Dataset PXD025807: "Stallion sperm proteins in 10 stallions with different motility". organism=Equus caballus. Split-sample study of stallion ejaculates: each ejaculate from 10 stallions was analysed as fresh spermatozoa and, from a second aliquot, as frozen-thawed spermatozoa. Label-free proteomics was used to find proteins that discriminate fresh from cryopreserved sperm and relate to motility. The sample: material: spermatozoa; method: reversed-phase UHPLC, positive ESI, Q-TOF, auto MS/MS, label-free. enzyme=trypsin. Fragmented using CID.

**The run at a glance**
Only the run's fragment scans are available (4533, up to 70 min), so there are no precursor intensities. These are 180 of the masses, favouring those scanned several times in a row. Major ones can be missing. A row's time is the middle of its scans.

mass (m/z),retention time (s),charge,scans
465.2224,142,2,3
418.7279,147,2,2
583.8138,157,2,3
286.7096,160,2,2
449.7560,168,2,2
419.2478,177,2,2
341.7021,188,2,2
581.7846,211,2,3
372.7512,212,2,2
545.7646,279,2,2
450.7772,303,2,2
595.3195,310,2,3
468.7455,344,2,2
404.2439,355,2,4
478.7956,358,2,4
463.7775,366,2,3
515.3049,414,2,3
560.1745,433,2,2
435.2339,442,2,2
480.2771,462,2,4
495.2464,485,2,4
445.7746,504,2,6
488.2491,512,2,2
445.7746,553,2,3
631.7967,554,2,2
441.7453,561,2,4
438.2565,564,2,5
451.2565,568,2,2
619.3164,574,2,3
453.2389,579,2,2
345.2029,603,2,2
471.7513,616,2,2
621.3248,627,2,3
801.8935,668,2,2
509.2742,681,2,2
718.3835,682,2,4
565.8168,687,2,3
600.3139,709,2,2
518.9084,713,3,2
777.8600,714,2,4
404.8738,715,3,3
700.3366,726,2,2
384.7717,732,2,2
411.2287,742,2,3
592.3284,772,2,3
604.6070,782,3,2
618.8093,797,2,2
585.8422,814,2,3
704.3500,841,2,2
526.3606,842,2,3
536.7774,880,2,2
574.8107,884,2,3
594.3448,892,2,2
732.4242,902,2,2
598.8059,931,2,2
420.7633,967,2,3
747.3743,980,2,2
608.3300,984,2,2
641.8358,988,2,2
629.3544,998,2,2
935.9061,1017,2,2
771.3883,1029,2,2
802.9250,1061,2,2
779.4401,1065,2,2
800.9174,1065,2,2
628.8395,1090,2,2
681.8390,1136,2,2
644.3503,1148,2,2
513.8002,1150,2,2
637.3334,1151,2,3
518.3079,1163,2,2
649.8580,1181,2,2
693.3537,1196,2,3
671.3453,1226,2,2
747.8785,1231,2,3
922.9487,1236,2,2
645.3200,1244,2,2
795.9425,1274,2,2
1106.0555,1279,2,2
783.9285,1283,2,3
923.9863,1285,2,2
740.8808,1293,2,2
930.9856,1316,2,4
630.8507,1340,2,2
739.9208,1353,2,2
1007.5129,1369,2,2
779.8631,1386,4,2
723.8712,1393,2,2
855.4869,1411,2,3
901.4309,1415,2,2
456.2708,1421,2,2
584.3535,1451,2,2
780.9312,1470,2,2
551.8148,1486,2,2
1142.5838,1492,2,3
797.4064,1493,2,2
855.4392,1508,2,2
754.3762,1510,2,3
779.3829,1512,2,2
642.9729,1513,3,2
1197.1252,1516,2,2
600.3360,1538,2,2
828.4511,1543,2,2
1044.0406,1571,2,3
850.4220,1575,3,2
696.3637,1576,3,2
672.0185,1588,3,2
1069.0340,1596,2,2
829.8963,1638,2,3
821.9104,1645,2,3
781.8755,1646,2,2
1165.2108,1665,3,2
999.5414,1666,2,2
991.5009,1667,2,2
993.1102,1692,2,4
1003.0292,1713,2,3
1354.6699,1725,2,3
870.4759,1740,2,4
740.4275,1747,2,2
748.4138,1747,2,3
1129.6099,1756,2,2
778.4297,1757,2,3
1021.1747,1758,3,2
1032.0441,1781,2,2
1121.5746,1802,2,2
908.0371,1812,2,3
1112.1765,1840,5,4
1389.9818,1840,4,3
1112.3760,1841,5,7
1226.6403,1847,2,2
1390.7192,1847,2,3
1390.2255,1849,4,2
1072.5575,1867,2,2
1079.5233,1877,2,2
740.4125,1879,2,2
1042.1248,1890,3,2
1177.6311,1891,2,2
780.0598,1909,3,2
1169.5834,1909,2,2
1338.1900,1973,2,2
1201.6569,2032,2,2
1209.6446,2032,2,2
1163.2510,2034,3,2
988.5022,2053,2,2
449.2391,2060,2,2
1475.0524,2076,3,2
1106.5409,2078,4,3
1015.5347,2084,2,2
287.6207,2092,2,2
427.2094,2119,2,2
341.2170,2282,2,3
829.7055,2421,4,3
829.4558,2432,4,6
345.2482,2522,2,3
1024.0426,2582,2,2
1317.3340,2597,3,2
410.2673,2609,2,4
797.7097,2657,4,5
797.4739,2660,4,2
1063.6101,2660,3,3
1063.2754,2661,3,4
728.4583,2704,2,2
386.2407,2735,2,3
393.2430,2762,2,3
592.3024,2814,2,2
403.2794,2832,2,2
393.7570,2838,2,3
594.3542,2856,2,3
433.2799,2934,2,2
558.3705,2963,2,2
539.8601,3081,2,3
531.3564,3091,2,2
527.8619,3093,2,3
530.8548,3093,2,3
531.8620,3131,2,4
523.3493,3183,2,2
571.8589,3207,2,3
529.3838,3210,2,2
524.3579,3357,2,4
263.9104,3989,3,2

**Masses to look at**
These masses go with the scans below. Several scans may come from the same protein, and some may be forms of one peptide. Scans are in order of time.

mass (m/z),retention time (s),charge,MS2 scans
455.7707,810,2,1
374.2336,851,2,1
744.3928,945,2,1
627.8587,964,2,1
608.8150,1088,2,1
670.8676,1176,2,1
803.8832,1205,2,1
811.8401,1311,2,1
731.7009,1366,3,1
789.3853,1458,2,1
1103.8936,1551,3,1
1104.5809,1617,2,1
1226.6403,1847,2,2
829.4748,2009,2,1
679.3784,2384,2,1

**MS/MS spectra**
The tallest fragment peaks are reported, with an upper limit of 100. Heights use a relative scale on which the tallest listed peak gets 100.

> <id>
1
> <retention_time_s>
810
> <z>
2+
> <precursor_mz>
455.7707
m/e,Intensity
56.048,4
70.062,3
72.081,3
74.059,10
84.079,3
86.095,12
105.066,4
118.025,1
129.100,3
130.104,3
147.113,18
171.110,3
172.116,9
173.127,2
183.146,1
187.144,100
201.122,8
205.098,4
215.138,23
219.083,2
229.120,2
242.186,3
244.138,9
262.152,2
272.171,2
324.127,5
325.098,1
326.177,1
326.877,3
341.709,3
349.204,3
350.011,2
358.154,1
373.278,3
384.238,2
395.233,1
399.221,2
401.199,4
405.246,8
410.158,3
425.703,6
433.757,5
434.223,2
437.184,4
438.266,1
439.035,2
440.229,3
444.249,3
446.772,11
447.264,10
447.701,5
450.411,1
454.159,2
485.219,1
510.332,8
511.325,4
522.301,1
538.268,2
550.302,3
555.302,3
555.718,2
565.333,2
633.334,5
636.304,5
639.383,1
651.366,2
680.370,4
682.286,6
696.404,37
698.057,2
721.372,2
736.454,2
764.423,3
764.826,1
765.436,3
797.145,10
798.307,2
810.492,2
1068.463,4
Peaks accounted for: a1 74.06 | K-NH3 immonium 84.08 | L/I immonium 86.10 | y1-H2O 129.10 | y1 147.11 | a2 187.14 | b2 215.14 | y2-H2O 242.19 | int(GEH) 324.13 | b6 2+ 326.18 | y3 373.28 | b4 401.20 | y7 2+ 405.25 | precursor-H2O 2+ 446.77 | precursor-NH3 2+ 447.26 | y4 510.33 | b5 538.27 | b6-H2O 633.33 | y5 639.38 | y6 696.40 | b7 764.42
Plausible peptides:
* TLGEHLIK, confident
Source protein: A-kinase anchoring protein 3 (AKAP3, A0A3Q2HIA1)

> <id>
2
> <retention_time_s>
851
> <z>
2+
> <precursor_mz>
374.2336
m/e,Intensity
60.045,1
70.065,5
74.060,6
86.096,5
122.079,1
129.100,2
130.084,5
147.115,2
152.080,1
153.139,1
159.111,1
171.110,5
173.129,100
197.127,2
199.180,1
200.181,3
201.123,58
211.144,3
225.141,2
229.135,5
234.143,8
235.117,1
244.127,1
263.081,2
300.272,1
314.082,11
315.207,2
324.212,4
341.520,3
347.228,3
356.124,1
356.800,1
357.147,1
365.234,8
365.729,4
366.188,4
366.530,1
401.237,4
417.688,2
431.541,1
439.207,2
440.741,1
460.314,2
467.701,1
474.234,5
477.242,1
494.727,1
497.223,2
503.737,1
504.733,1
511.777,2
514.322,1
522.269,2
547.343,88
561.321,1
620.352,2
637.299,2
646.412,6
Peaks accounted for: S immonium 60.05 | a1 74.06 | L/I immonium 86.10 | y1-H2O 129.10 | y1-NH3 130.08 | y1 147.12 | a2 173.13 | b2 201.12 | y2 234.14 | y3 347.23 | precursor-H2O 2+ 365.23 | b4 401.24 | y4 460.31 | b5 514.32 | y5 547.34 | y6 646.41
Plausible peptides:
* TVSLLSK, confident
Source protein: Transmembrane protein 190 (TMEM190, A0A3Q2HJ43)

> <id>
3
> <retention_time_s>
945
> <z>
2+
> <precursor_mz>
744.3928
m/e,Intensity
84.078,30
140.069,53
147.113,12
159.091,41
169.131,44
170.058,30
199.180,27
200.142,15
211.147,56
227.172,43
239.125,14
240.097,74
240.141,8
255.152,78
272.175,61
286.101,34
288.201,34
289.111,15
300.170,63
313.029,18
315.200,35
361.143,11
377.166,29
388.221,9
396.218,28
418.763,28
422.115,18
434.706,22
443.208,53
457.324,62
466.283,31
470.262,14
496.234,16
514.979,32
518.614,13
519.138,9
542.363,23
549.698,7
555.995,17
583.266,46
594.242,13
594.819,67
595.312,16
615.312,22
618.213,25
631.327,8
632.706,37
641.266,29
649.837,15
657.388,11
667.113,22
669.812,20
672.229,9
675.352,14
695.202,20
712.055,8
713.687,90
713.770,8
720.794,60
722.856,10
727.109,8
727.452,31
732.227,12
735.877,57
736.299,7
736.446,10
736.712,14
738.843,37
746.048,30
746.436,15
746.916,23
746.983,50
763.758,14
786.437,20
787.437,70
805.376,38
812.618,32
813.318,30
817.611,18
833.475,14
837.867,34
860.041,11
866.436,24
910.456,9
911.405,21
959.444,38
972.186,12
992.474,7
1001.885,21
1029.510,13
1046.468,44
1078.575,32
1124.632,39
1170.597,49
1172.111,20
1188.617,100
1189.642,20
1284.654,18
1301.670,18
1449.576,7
Peaks accounted for: y1 147.11 | W immonium 159.09 | a2 272.18 | b2 300.17 | y3 315.20 | y5 542.36 | y11 2+ 594.82 | y6 657.39 | precursor-NH3 2+ 735.88 | y7 786.44 | y11-H2O 1170.60 | y11 1188.62 | y12-NH3 1284.65 | y12 1301.67
Plausible peptides:
* WLSSEVEDVKPAK, confident
Source protein: NADH dehydrogenase [ubiquinone] 1 alpha subcomplex subunit 9, mitochondrial (K9K273)

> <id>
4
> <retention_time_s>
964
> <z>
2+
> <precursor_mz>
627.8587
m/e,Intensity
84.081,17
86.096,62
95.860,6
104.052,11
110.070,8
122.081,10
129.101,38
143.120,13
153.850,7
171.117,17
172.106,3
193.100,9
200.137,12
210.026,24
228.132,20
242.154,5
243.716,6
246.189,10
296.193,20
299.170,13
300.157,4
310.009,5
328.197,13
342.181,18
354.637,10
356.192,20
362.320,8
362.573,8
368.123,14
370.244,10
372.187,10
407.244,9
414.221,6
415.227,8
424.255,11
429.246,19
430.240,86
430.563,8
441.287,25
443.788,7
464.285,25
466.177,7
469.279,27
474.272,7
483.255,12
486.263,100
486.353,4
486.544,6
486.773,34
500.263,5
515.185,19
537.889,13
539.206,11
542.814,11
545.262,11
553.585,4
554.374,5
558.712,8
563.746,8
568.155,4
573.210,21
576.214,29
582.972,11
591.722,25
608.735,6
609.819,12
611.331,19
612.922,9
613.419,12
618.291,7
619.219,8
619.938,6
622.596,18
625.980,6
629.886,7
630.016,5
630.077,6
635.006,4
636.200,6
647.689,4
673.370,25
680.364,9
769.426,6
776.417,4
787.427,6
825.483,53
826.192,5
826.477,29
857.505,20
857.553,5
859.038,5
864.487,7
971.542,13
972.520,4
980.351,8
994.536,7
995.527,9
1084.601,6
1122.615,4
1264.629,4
Peaks accounted for: K-NH3 immonium 84.08 | L/I immonium 86.10 | a2 143.12 | int(INA) 299.17 | y8 2+ 429.25 | y4 430.24 | b5 469.28 | y9 2+ 486.26 | y10 2+ 542.81 | y5 545.26 | y6 673.37 | y7-NH3 769.43 | b8 825.48 | y9 971.54 | y10 1084.60
Plausible peptides:
* GIINAIKDPSAR, confident
Source protein: NADH dehydrogenase [ubiquinone] 1 alpha subcomplex subunit 9, mitochondrial (K9K273)

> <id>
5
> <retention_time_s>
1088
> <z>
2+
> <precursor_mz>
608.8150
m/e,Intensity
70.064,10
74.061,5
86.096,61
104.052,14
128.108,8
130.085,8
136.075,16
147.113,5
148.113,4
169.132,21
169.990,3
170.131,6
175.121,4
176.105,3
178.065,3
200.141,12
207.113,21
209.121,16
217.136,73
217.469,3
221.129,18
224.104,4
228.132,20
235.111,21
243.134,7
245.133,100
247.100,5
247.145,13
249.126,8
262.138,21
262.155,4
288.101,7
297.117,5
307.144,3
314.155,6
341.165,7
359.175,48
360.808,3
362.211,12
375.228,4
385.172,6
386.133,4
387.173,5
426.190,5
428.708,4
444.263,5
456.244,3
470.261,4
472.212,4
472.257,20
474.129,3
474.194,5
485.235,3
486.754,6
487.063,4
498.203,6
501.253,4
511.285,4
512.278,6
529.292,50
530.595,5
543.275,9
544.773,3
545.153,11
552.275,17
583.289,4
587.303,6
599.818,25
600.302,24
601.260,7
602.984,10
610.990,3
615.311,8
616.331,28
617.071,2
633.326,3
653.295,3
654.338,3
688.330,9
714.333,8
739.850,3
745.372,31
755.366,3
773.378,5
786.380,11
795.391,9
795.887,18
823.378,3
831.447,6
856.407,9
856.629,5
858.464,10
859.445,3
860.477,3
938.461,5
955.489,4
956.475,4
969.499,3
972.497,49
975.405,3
Peaks accounted for: P immonium 70.06 | L/I immonium 86.10 | M immonium 104.05 | y1-NH3 130.09 | y1 147.11 | a2 217.14 | int(LE) 243.13 | b2 245.13 | y2 262.14 | b3-H2O 341.17 | b3 359.18 | y3 375.23 | a4 444.26 | b4 472.26 | y9 2+ 486.75 | y5-H2O 511.29 | y5-NH3 512.28 | y5 529.29 | y10-H2O 2+ 543.28 | y10 2+ 552.28 | b5-H2O 583.29 | precursor-H2O 2+ 599.82 | precursor-NH3 2+ 600.30 | y6 616.33 | b6 688.33 | y7 745.37 | y8 858.46 | b9-NH3 938.46 | b9 955.49 | y9 972.50
Plausible peptides:
* LMNLESPGIDK, confident
Source protein: Actin related protein T3 (ACTRT3, A0A3Q2HJJ5)

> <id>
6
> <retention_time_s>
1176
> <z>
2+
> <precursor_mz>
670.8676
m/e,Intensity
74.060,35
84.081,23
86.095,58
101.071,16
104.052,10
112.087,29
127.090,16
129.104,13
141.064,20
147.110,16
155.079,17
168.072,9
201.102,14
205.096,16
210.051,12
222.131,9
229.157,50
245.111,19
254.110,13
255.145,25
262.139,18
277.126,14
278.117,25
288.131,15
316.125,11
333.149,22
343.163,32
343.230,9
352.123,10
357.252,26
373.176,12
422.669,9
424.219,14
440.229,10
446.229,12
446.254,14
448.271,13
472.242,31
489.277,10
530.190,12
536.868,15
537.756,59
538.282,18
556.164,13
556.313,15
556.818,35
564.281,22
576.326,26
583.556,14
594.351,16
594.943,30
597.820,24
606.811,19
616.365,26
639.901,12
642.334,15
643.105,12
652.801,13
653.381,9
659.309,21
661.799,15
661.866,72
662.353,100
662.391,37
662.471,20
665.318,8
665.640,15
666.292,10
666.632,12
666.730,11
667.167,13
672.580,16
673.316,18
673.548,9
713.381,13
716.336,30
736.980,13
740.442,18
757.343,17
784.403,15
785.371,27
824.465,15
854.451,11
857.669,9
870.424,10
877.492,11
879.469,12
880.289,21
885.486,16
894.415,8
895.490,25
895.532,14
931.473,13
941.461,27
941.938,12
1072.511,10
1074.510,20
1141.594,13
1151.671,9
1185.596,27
Peaks accounted for: K-NH3 immonium 84.08 | L/I immonium 86.10 | a1 101.07 | y1 147.11 | y2-NH3 245.11 | y2 262.14 | b3-NH3 316.13 | b3 333.15 | y4 446.25 | b11 2+ 597.82 | precursor-H2O 2+ 661.87 | precursor-NH3 2+ 662.35 | y7 824.47 | y8-H2O 877.49 | b8 895.49
Plausible peptides:
* QGFLALQHAIDK, fairly confident
Source protein: ATP binding cassette subfamily A member 14 (ABCA14, F6UX18)

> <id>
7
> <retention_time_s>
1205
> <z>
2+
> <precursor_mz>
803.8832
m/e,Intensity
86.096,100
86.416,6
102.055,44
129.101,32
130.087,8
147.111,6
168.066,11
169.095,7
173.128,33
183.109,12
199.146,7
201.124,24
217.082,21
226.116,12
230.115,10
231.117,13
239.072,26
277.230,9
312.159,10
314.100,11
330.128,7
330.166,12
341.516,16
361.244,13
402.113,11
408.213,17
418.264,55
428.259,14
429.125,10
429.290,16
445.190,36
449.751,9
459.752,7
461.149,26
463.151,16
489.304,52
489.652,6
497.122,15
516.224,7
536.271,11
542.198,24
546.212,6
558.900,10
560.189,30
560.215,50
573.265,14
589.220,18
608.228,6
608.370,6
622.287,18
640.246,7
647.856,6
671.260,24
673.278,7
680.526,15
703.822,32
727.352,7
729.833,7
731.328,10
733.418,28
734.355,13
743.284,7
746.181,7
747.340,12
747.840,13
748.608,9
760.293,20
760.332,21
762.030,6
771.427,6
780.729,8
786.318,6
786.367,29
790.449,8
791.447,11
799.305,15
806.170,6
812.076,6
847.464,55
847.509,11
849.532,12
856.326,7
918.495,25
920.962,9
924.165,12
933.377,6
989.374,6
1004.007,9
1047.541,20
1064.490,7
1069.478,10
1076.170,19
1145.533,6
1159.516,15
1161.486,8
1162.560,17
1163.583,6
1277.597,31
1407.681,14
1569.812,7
Peaks accounted for: L/I immonium 86.10 | E immonium 102.06 | y1-H2O 129.10 | y1-NH3 130.09 | y1 147.11 | a2 173.13 | b2-H2O 183.11 | b2 201.12 | int(SE) 217.08 | b3-H2O 312.16 | b3 330.17 | y3 361.24 | y4 418.26 | b4 445.19 | y10 2+ 459.75 | y5 489.30 | b5-H2O 542.20 | b5 560.22 | y12-NH3 2+ 573.27 | b6-H2O 671.26 | y14 2+ 703.82 | y7 733.42 | y15 2+ 747.34 | y15 2+ M+1 747.84 | b7 760.29 | y8 790.45 | b8-H2O 799.31 | y9 847.46 | b9-H2O 856.33 | y10 918.50 | y11 1047.54 | y12-NH3 1145.53 | y12 1162.56 | y13 1277.60
Plausible peptides:
* LSEDDEAGGPFAGLTK, confident
Source protein: A-kinase anchoring protein 3 (AKAP3, A0A3Q2HIA1)

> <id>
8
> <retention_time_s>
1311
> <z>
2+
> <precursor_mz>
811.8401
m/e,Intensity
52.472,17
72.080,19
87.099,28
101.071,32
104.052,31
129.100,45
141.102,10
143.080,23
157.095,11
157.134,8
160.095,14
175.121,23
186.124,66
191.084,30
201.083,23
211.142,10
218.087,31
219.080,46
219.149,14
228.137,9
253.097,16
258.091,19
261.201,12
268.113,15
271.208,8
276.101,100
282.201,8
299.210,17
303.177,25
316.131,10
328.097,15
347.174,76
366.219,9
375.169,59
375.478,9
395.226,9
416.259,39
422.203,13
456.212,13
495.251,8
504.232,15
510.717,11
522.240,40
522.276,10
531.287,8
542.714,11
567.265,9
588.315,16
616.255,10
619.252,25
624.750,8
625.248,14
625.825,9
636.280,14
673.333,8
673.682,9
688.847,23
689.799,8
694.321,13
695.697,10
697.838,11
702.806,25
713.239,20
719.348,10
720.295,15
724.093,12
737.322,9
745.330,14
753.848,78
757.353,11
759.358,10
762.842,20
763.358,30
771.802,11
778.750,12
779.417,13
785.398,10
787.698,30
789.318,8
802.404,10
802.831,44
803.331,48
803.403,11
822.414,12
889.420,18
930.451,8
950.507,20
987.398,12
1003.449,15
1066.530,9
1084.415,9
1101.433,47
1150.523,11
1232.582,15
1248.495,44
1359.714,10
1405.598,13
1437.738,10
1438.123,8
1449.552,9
Peaks accounted for: V immonium 72.08 | Q immonium 101.07 | M immonium 104.05 | int(GV-CO) 129.10 | int(GV) 157.10 | y1 175.12 | a2 191.08 | b2 219.08 | b3-H2O 258.09 | b3 276.10 | y2 303.18 | a4 347.17 | b4 375.17 | y3 416.26 | b5-H2O 504.23 | b5 522.24 | y4 531.29 | y9-NH3 2+ 542.71 | y5 588.32 | y10-NH3 2+ 616.26 | b6-NH3 619.25 | y10 2+ 624.75 | b6 636.28 | y12 2+ 702.81 | y6 719.35 | b7-NH3 720.30 | b7 737.32 | precursor-H3PO4 2+ 762.84 | precursor-H2O 2+ 802.83 | precursor-NH3 2+ 803.33 | y8-H3PO4 889.42 | y8 987.40 | y9-H3PO4 1003.45 | y9-NH3 1084.42 | y9 1101.43 | y10-H3PO4 1150.52 | y10 1248.50
Plausible peptides:
* SMGVFNTS[+79.9663]MGDLQR, fairly confident
Source protein: Golgi associated RAB2B interactor family member 3 (GARIN3, A0A9L0SY79)

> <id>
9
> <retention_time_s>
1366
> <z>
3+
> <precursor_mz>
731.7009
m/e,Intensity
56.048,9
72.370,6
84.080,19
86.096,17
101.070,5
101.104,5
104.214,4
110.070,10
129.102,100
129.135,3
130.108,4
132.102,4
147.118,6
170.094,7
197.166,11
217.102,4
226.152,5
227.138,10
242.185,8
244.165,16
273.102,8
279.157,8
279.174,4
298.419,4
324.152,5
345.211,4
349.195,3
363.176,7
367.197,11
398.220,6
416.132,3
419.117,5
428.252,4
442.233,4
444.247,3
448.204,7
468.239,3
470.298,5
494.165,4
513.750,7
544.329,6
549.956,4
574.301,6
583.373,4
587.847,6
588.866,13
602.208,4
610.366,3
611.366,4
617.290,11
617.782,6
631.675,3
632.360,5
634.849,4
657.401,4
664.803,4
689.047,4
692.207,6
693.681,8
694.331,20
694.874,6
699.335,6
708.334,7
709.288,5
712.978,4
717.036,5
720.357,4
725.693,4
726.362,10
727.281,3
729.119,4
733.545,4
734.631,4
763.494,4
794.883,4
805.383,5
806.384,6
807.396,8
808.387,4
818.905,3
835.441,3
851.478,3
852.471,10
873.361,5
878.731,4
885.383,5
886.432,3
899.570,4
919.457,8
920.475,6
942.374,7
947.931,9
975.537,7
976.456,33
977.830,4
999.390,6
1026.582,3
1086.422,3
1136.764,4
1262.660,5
Peaks accounted for: K-NH3 immonium 84.08 | L/I immonium 86.10 | Q immonium 101.07 | H immonium 110.07 | y1-H2O 129.10 | y2-H2O 226.15 | y2-NH3 227.14 | b2 242.19 | y2 244.17 | y3 345.21 | b4 428.25 | y4-NH3 442.23 | y10 2+ 574.30 | y12 2+ 694.87 | precursor-H2O 3+ 725.69 | y16 2+ 947.93 | y17 2+ 976.46
Plausible peptides:
* LKGEMMDLQHGSLFFNTPK, fairly confident
Source protein: L-lactate dehydrogenase (LDHC, A0A5F5PIH4)

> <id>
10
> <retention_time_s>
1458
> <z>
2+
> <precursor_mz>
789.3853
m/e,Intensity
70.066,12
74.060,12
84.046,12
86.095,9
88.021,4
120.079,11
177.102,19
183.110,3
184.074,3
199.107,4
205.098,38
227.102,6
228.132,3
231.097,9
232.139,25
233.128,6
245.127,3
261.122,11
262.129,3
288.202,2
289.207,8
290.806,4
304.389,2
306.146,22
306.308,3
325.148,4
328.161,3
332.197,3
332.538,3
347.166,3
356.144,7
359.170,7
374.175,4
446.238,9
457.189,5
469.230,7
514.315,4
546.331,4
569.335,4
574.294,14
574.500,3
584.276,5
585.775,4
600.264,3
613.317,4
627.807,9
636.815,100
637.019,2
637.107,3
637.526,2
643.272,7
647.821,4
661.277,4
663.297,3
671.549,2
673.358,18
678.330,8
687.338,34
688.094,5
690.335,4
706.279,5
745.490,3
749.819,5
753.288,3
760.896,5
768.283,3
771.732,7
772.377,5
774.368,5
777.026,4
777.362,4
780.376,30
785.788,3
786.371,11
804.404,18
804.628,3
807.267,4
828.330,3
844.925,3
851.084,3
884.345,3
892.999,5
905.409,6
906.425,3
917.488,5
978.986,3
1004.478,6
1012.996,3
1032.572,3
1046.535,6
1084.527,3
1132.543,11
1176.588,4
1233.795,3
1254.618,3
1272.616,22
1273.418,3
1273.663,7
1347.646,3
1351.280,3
Peaks accounted for: P immonium 70.07 | T immonium 74.06 | L/I immonium 86.10 | F immonium 120.08 | a2 177.10 | int(TP) 199.11 | b2 205.10 | int(PE) 227.10 | y2 232.14 | b3 306.15 | y3 347.17 | int(PEE) 356.14 | int(ELM) 374.18 | y4 446.24 | int(PEEL) 469.23 | y5 574.29 | y11-H2O 2+ 627.81 | y11 2+ 636.82 | b6-H2O 643.27 | b6 661.28 | y6 673.36 | y12-H2O 2+ 678.33 | y12 2+ 687.34 | b7 774.37 | precursor-H2O 2+ 780.38 | y7 804.40 | b8 905.41 | y8 917.49 | b9 1004.48 | y9 1046.54 | b10 1132.54 | y11-H2O 1254.62 | y11 1272.62
Plausible peptides:
* GFTPEELMVQVDGR, confident
Source protein: Heat shock protein beta-9 (HSPB9, A0A9L0TKD9)

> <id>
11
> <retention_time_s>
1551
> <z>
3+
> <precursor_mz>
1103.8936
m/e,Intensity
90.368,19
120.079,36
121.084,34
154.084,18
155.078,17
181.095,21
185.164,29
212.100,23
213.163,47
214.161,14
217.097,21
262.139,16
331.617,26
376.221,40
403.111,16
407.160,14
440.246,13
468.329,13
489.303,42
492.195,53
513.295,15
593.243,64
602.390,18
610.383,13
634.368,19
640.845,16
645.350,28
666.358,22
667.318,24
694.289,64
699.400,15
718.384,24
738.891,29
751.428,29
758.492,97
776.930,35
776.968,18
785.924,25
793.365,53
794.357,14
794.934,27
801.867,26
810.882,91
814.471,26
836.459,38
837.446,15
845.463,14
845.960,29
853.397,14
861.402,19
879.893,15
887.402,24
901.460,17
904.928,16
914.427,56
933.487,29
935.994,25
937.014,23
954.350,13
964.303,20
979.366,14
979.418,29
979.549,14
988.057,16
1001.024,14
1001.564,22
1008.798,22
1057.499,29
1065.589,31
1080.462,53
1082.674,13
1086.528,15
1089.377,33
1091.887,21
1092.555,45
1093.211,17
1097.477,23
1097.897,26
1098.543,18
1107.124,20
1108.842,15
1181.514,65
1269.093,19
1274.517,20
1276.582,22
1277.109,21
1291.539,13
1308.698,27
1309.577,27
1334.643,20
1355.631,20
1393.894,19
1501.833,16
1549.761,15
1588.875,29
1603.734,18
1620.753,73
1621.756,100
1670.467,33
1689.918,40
Peaks accounted for: F immonium 120.08 | a2 185.16 | b2 213.16 | y2 262.14 | b3 376.22 | int(PTLQ) 440.25 | b4 489.30 | y4 492.20 | y5 593.24 | b5 602.39 | b11 2+ 634.37 | y6 694.29 | b12-NH3 2+ 699.40 | b13 2+ 751.43 | b6 758.49 | b14-H2O 2+ 785.92 | y7 793.37 | b14 2+ 794.93 | y15-H2O 2+ 801.87 | y15 2+ 810.88 | b15-H2O 2+ 836.46 | b15 2+ 845.46 | b15 2+ M+1 845.96 | y16 2+ 861.40 | y17 2+ 904.93 | b17-NH3 2+ 935.99 | y9 979.42 | y10 1080.46 | precursor-H2O 3+ 1097.90 | y11 1181.51 | y24 2+ 1276.58 | y12-H2O 1291.54 | b24 2+ 1308.70 | y12 1309.58 | b13 1501.83 | b14 1588.88 | y15-NH3 1603.73 | y15 1620.75 | y15 M+1 1621.76 | b15 1689.92
Plausible peptides:
* LVYLLRPPVESFSSTPTLQTTDAVTTDDDK, confident
Source protein: Golgi associated RAB2B interactor family member 3 (GARIN3, A0A9L0SY79)

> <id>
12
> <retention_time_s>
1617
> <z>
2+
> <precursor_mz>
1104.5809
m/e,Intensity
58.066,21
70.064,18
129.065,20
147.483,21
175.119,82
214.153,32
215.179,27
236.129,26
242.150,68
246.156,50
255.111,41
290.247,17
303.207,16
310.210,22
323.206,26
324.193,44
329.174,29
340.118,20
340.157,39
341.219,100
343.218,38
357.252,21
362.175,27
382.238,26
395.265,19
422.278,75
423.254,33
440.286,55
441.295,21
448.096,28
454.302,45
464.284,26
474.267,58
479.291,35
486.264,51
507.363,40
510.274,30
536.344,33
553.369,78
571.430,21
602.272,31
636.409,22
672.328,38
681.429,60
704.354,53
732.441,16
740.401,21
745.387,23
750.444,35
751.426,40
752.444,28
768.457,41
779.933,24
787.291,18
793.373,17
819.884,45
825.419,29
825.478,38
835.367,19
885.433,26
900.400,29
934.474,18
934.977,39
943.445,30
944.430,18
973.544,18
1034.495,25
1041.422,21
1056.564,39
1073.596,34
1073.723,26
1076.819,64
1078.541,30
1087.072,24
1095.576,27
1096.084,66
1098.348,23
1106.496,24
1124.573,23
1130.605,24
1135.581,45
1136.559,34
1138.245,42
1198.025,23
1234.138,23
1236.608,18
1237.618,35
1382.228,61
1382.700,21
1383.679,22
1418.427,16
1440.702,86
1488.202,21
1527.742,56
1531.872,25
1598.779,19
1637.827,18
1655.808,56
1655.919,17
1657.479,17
Peaks accounted for: int(GA) 129.07 | y1 175.12 | a2 214.15 | b2 242.15 | y2 246.16 | b3-H2O 323.21 | b3-NH3 324.19 | b3 341.22 | b4-H2O 422.28 | b4-NH3 423.25 | b4 440.29 | y4 474.27 | b5-NH3 536.34 | b5 553.37 | b7 681.43 | y6 704.35 | b8-H2O 750.44 | b8-NH3 751.43 | b8 768.46 | y16-NH3 2+ 819.88 | b9 825.48 | y18 2+ 934.47 | y18 2+ M+1 934.98 | b11-NH3 1056.56 | b11 1073.60 | y9 1078.54 | precursor-H2O 2+ 1095.58 | precursor-NH3 2+ 1096.08 | b12 1130.61 | y10 1135.58 | y11 1236.61 | y12 1383.68 | y13 1440.70 | y14 1527.74 | y15 1598.78 | y16 1655.81
Plausible peptides:
* QLVVLGASGFTGQFVTEEVAR, confident
Source protein: Saccharopine dehydrogenase-like oxidoreductase (SCCPDH, F6VHF2)

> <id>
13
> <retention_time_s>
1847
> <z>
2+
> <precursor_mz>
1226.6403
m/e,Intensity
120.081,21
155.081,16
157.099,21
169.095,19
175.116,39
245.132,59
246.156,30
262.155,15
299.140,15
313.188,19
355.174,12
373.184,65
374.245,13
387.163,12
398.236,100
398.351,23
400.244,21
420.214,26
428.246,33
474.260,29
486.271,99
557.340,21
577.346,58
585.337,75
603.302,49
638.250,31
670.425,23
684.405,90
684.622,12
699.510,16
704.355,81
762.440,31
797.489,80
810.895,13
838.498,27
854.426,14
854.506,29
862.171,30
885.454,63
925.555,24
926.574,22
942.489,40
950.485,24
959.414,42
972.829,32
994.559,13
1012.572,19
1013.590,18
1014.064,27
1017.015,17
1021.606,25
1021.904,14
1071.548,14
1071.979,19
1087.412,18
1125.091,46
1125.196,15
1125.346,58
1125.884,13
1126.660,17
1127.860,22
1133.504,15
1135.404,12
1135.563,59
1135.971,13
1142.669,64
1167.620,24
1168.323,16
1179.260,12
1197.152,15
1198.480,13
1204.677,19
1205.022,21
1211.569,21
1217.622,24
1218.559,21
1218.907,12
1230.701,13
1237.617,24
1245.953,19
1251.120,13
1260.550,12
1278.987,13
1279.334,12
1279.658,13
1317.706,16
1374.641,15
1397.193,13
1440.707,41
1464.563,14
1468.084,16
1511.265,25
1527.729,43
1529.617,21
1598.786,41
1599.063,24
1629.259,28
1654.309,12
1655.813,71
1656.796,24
Relative to scan 12, the neutral mass is about 244.12 Da heavier. Shared peaks include that scan's y2, y4, y6, y10, y13, y14, y15 and y16. Moved by the same mass: scan 12's b2 to 486.27 (b4 here), b3 to 585.34 (b5 here), b4 to 684.41 (b6 here), b5 to 797.49 (b7 here), b7 to 925.56 (b9 here).
Peaks accounted for: F immonium 120.08 | y1 175.12 | b2 245.13 | y2 246.16 | b3-H2O 355.17 | b3 373.18 | y4 474.26 | b4 486.27 | a5 557.34 | b5 585.34 | y5 603.30 | b6 684.41 | y6 704.36 | b7 797.49 | b8 854.51 | b9 925.56 | y8 950.49 | b10-H2O 994.56 | b10 1012.57 | y10 1135.56 | precursor-H2O 2+ 1217.62 | b13 1317.71 | y13 1440.71 | y14 1527.73 | y15 1598.79 | y16 1655.81
Plausible peptides:
* PFQLVVLGASGFTGQFVTEEVAR, confident
Source protein: Saccharopine dehydrogenase-like oxidoreductase (SCCPDH, F6VHF2)

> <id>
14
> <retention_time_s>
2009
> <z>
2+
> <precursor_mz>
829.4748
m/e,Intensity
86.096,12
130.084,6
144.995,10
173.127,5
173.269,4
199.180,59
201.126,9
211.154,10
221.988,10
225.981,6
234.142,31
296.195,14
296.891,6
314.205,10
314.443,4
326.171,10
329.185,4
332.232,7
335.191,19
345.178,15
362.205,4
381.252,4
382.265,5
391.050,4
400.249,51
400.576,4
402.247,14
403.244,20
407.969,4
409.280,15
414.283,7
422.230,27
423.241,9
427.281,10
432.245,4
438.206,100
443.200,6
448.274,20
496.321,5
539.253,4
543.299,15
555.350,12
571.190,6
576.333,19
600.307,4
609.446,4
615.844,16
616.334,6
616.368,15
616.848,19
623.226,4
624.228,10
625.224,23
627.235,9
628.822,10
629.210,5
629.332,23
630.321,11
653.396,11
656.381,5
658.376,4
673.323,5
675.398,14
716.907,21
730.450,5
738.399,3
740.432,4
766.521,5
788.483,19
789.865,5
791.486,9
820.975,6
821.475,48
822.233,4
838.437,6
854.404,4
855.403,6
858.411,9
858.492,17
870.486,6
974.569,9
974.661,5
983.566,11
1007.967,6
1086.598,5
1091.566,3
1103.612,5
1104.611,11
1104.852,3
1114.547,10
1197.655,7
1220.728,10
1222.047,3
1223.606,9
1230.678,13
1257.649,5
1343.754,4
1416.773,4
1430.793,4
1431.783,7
Peaks accounted for: L/I immonium 86.10 | y1-NH3 130.08 | a2 199.18 | y2 234.14 | b3-H2O 296.20 | b3 314.21 | y3 335.19 | b4-H2O 409.28 | y4 448.27 | y9-H2O 2+ 543.30 | b5 555.35 | y5 576.33 | y10 2+ 616.33 | y6-NH3 658.38 | y6 675.40 | y7 788.48 | precursor-NH3 2+ 820.98 | b7 870.49 | y8 974.57 | b8 983.57 | y9-NH3 1086.60 | y9 1103.61 | y12 1431.78
Plausible peptides:
* LISIQQ[+0.9840]WLVQLTSK, tentative
* LISIQQWLVQLTSK with an M+1 precursor, doubtful
A deamidated peptide is hard to tell from a heavier isotope of the unmodified one.
Source protein: ATP synthase F(0) complex subunit a (MT-ATP6, P48662)

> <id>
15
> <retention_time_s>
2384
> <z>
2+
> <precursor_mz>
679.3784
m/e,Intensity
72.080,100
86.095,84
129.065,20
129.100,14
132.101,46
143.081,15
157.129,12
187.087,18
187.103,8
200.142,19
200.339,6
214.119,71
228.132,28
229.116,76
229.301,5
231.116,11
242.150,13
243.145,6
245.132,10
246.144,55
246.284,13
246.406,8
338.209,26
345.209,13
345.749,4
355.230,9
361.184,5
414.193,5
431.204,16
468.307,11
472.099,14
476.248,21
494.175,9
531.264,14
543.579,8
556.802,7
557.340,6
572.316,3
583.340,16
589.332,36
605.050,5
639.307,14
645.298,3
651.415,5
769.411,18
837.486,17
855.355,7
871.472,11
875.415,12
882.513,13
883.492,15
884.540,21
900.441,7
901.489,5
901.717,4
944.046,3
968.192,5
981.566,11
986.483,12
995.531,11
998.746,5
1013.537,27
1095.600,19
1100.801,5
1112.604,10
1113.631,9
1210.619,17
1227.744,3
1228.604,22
Peaks accounted for: V immonium 72.08 | L/I immonium 86.10 | y1 132.10 | y2-H2O 228.13 | y2-NH3 229.12 | int(MV) 231.12 | b2 242.15 | y2 246.14 | b3-NH3 338.21 | y3 345.21 | b3 355.23 | int(WLM) 431.20 | b4 468.31 | y4 476.25 | b5 583.34 | y5 589.33 | b6 769.41 | y8-NH3 986.48 | b8-H2O 995.53 | b8 1013.54 | b9 1112.60
Plausible peptides:
* LQLLDWLMVNL, confident
Source protein: A-kinase anchoring protein 3 (AKAP3, A0A3Q2HIA1)

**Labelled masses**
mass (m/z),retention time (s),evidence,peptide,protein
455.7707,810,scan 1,TLGEHLIK,AKAP3
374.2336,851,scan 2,TVSLLSK,TMEM190
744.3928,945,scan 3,WLSSEVEDVKPAK,"NADH dehydrogenase [ubiquinone] 1 alpha subcomplex subunit 9, mitochondrial (K9K273)"
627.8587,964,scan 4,GIINAIKDPSAR,"NADH dehydrogenase [ubiquinone] 1 alpha subcomplex subunit 9, mitochondrial (K9K273)"
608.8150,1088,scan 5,LMNLESPGIDK,ACTRT3
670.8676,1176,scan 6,QGFLALQHAIDK,ABCA14
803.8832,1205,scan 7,LSEDDEAGGPFAGLTK,AKAP3
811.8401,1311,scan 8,SMGVFNTS[+79.9663]MGDLQR,GARIN3
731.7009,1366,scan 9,LKGEMMDLQHGSLFFNTPK,LDHC
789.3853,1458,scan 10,GFTPEELMVQVDGR,HSPB9
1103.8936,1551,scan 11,LVYLLRPPVESFSSTPTLQTTDAVTTDDDK,GARIN3
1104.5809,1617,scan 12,QLVVLGASGFTGQFVTEEVAR,SCCPDH
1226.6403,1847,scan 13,PFQLVVLGASGFTGQFVTEEVAR,SCCPDH
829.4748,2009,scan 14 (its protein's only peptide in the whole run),LISIQQ[+0.9840]WLVQLTSK (uncertain),MT-ATP6 (rests on one peptide)
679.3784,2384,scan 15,LQLLDWLMVNL,AKAP3

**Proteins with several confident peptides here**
- Scans 1, 7 and 15: 3 peptides of A-kinase anchoring protein 3 (AKAP3, A0A3Q2HIA1). These scans cover residues 459-466, 649-664 and 851-861 of its 861 residues.
- Scans 3 and 4: 2 peptides of NADH dehydrogenase [ubiquinone] 1 alpha subcomplex subunit 9, mitochondrial (K9K273). These scans cover residues 248-259 and 361-373 of its 377 residues.
- Scans 8 and 11: 2 peptides of Golgi associated RAB2B interactor family member 3 (GARIN3, A0A9L0SY79). These scans cover residues 71-84 and 225-254 of its 641 residues.
- Scans 12 and 13: 2 peptides of Saccharopine dehydrogenase-like oxidoreductase (SCCPDH, F6VHF2). These scans cover residues 142-164 of its 564 residues.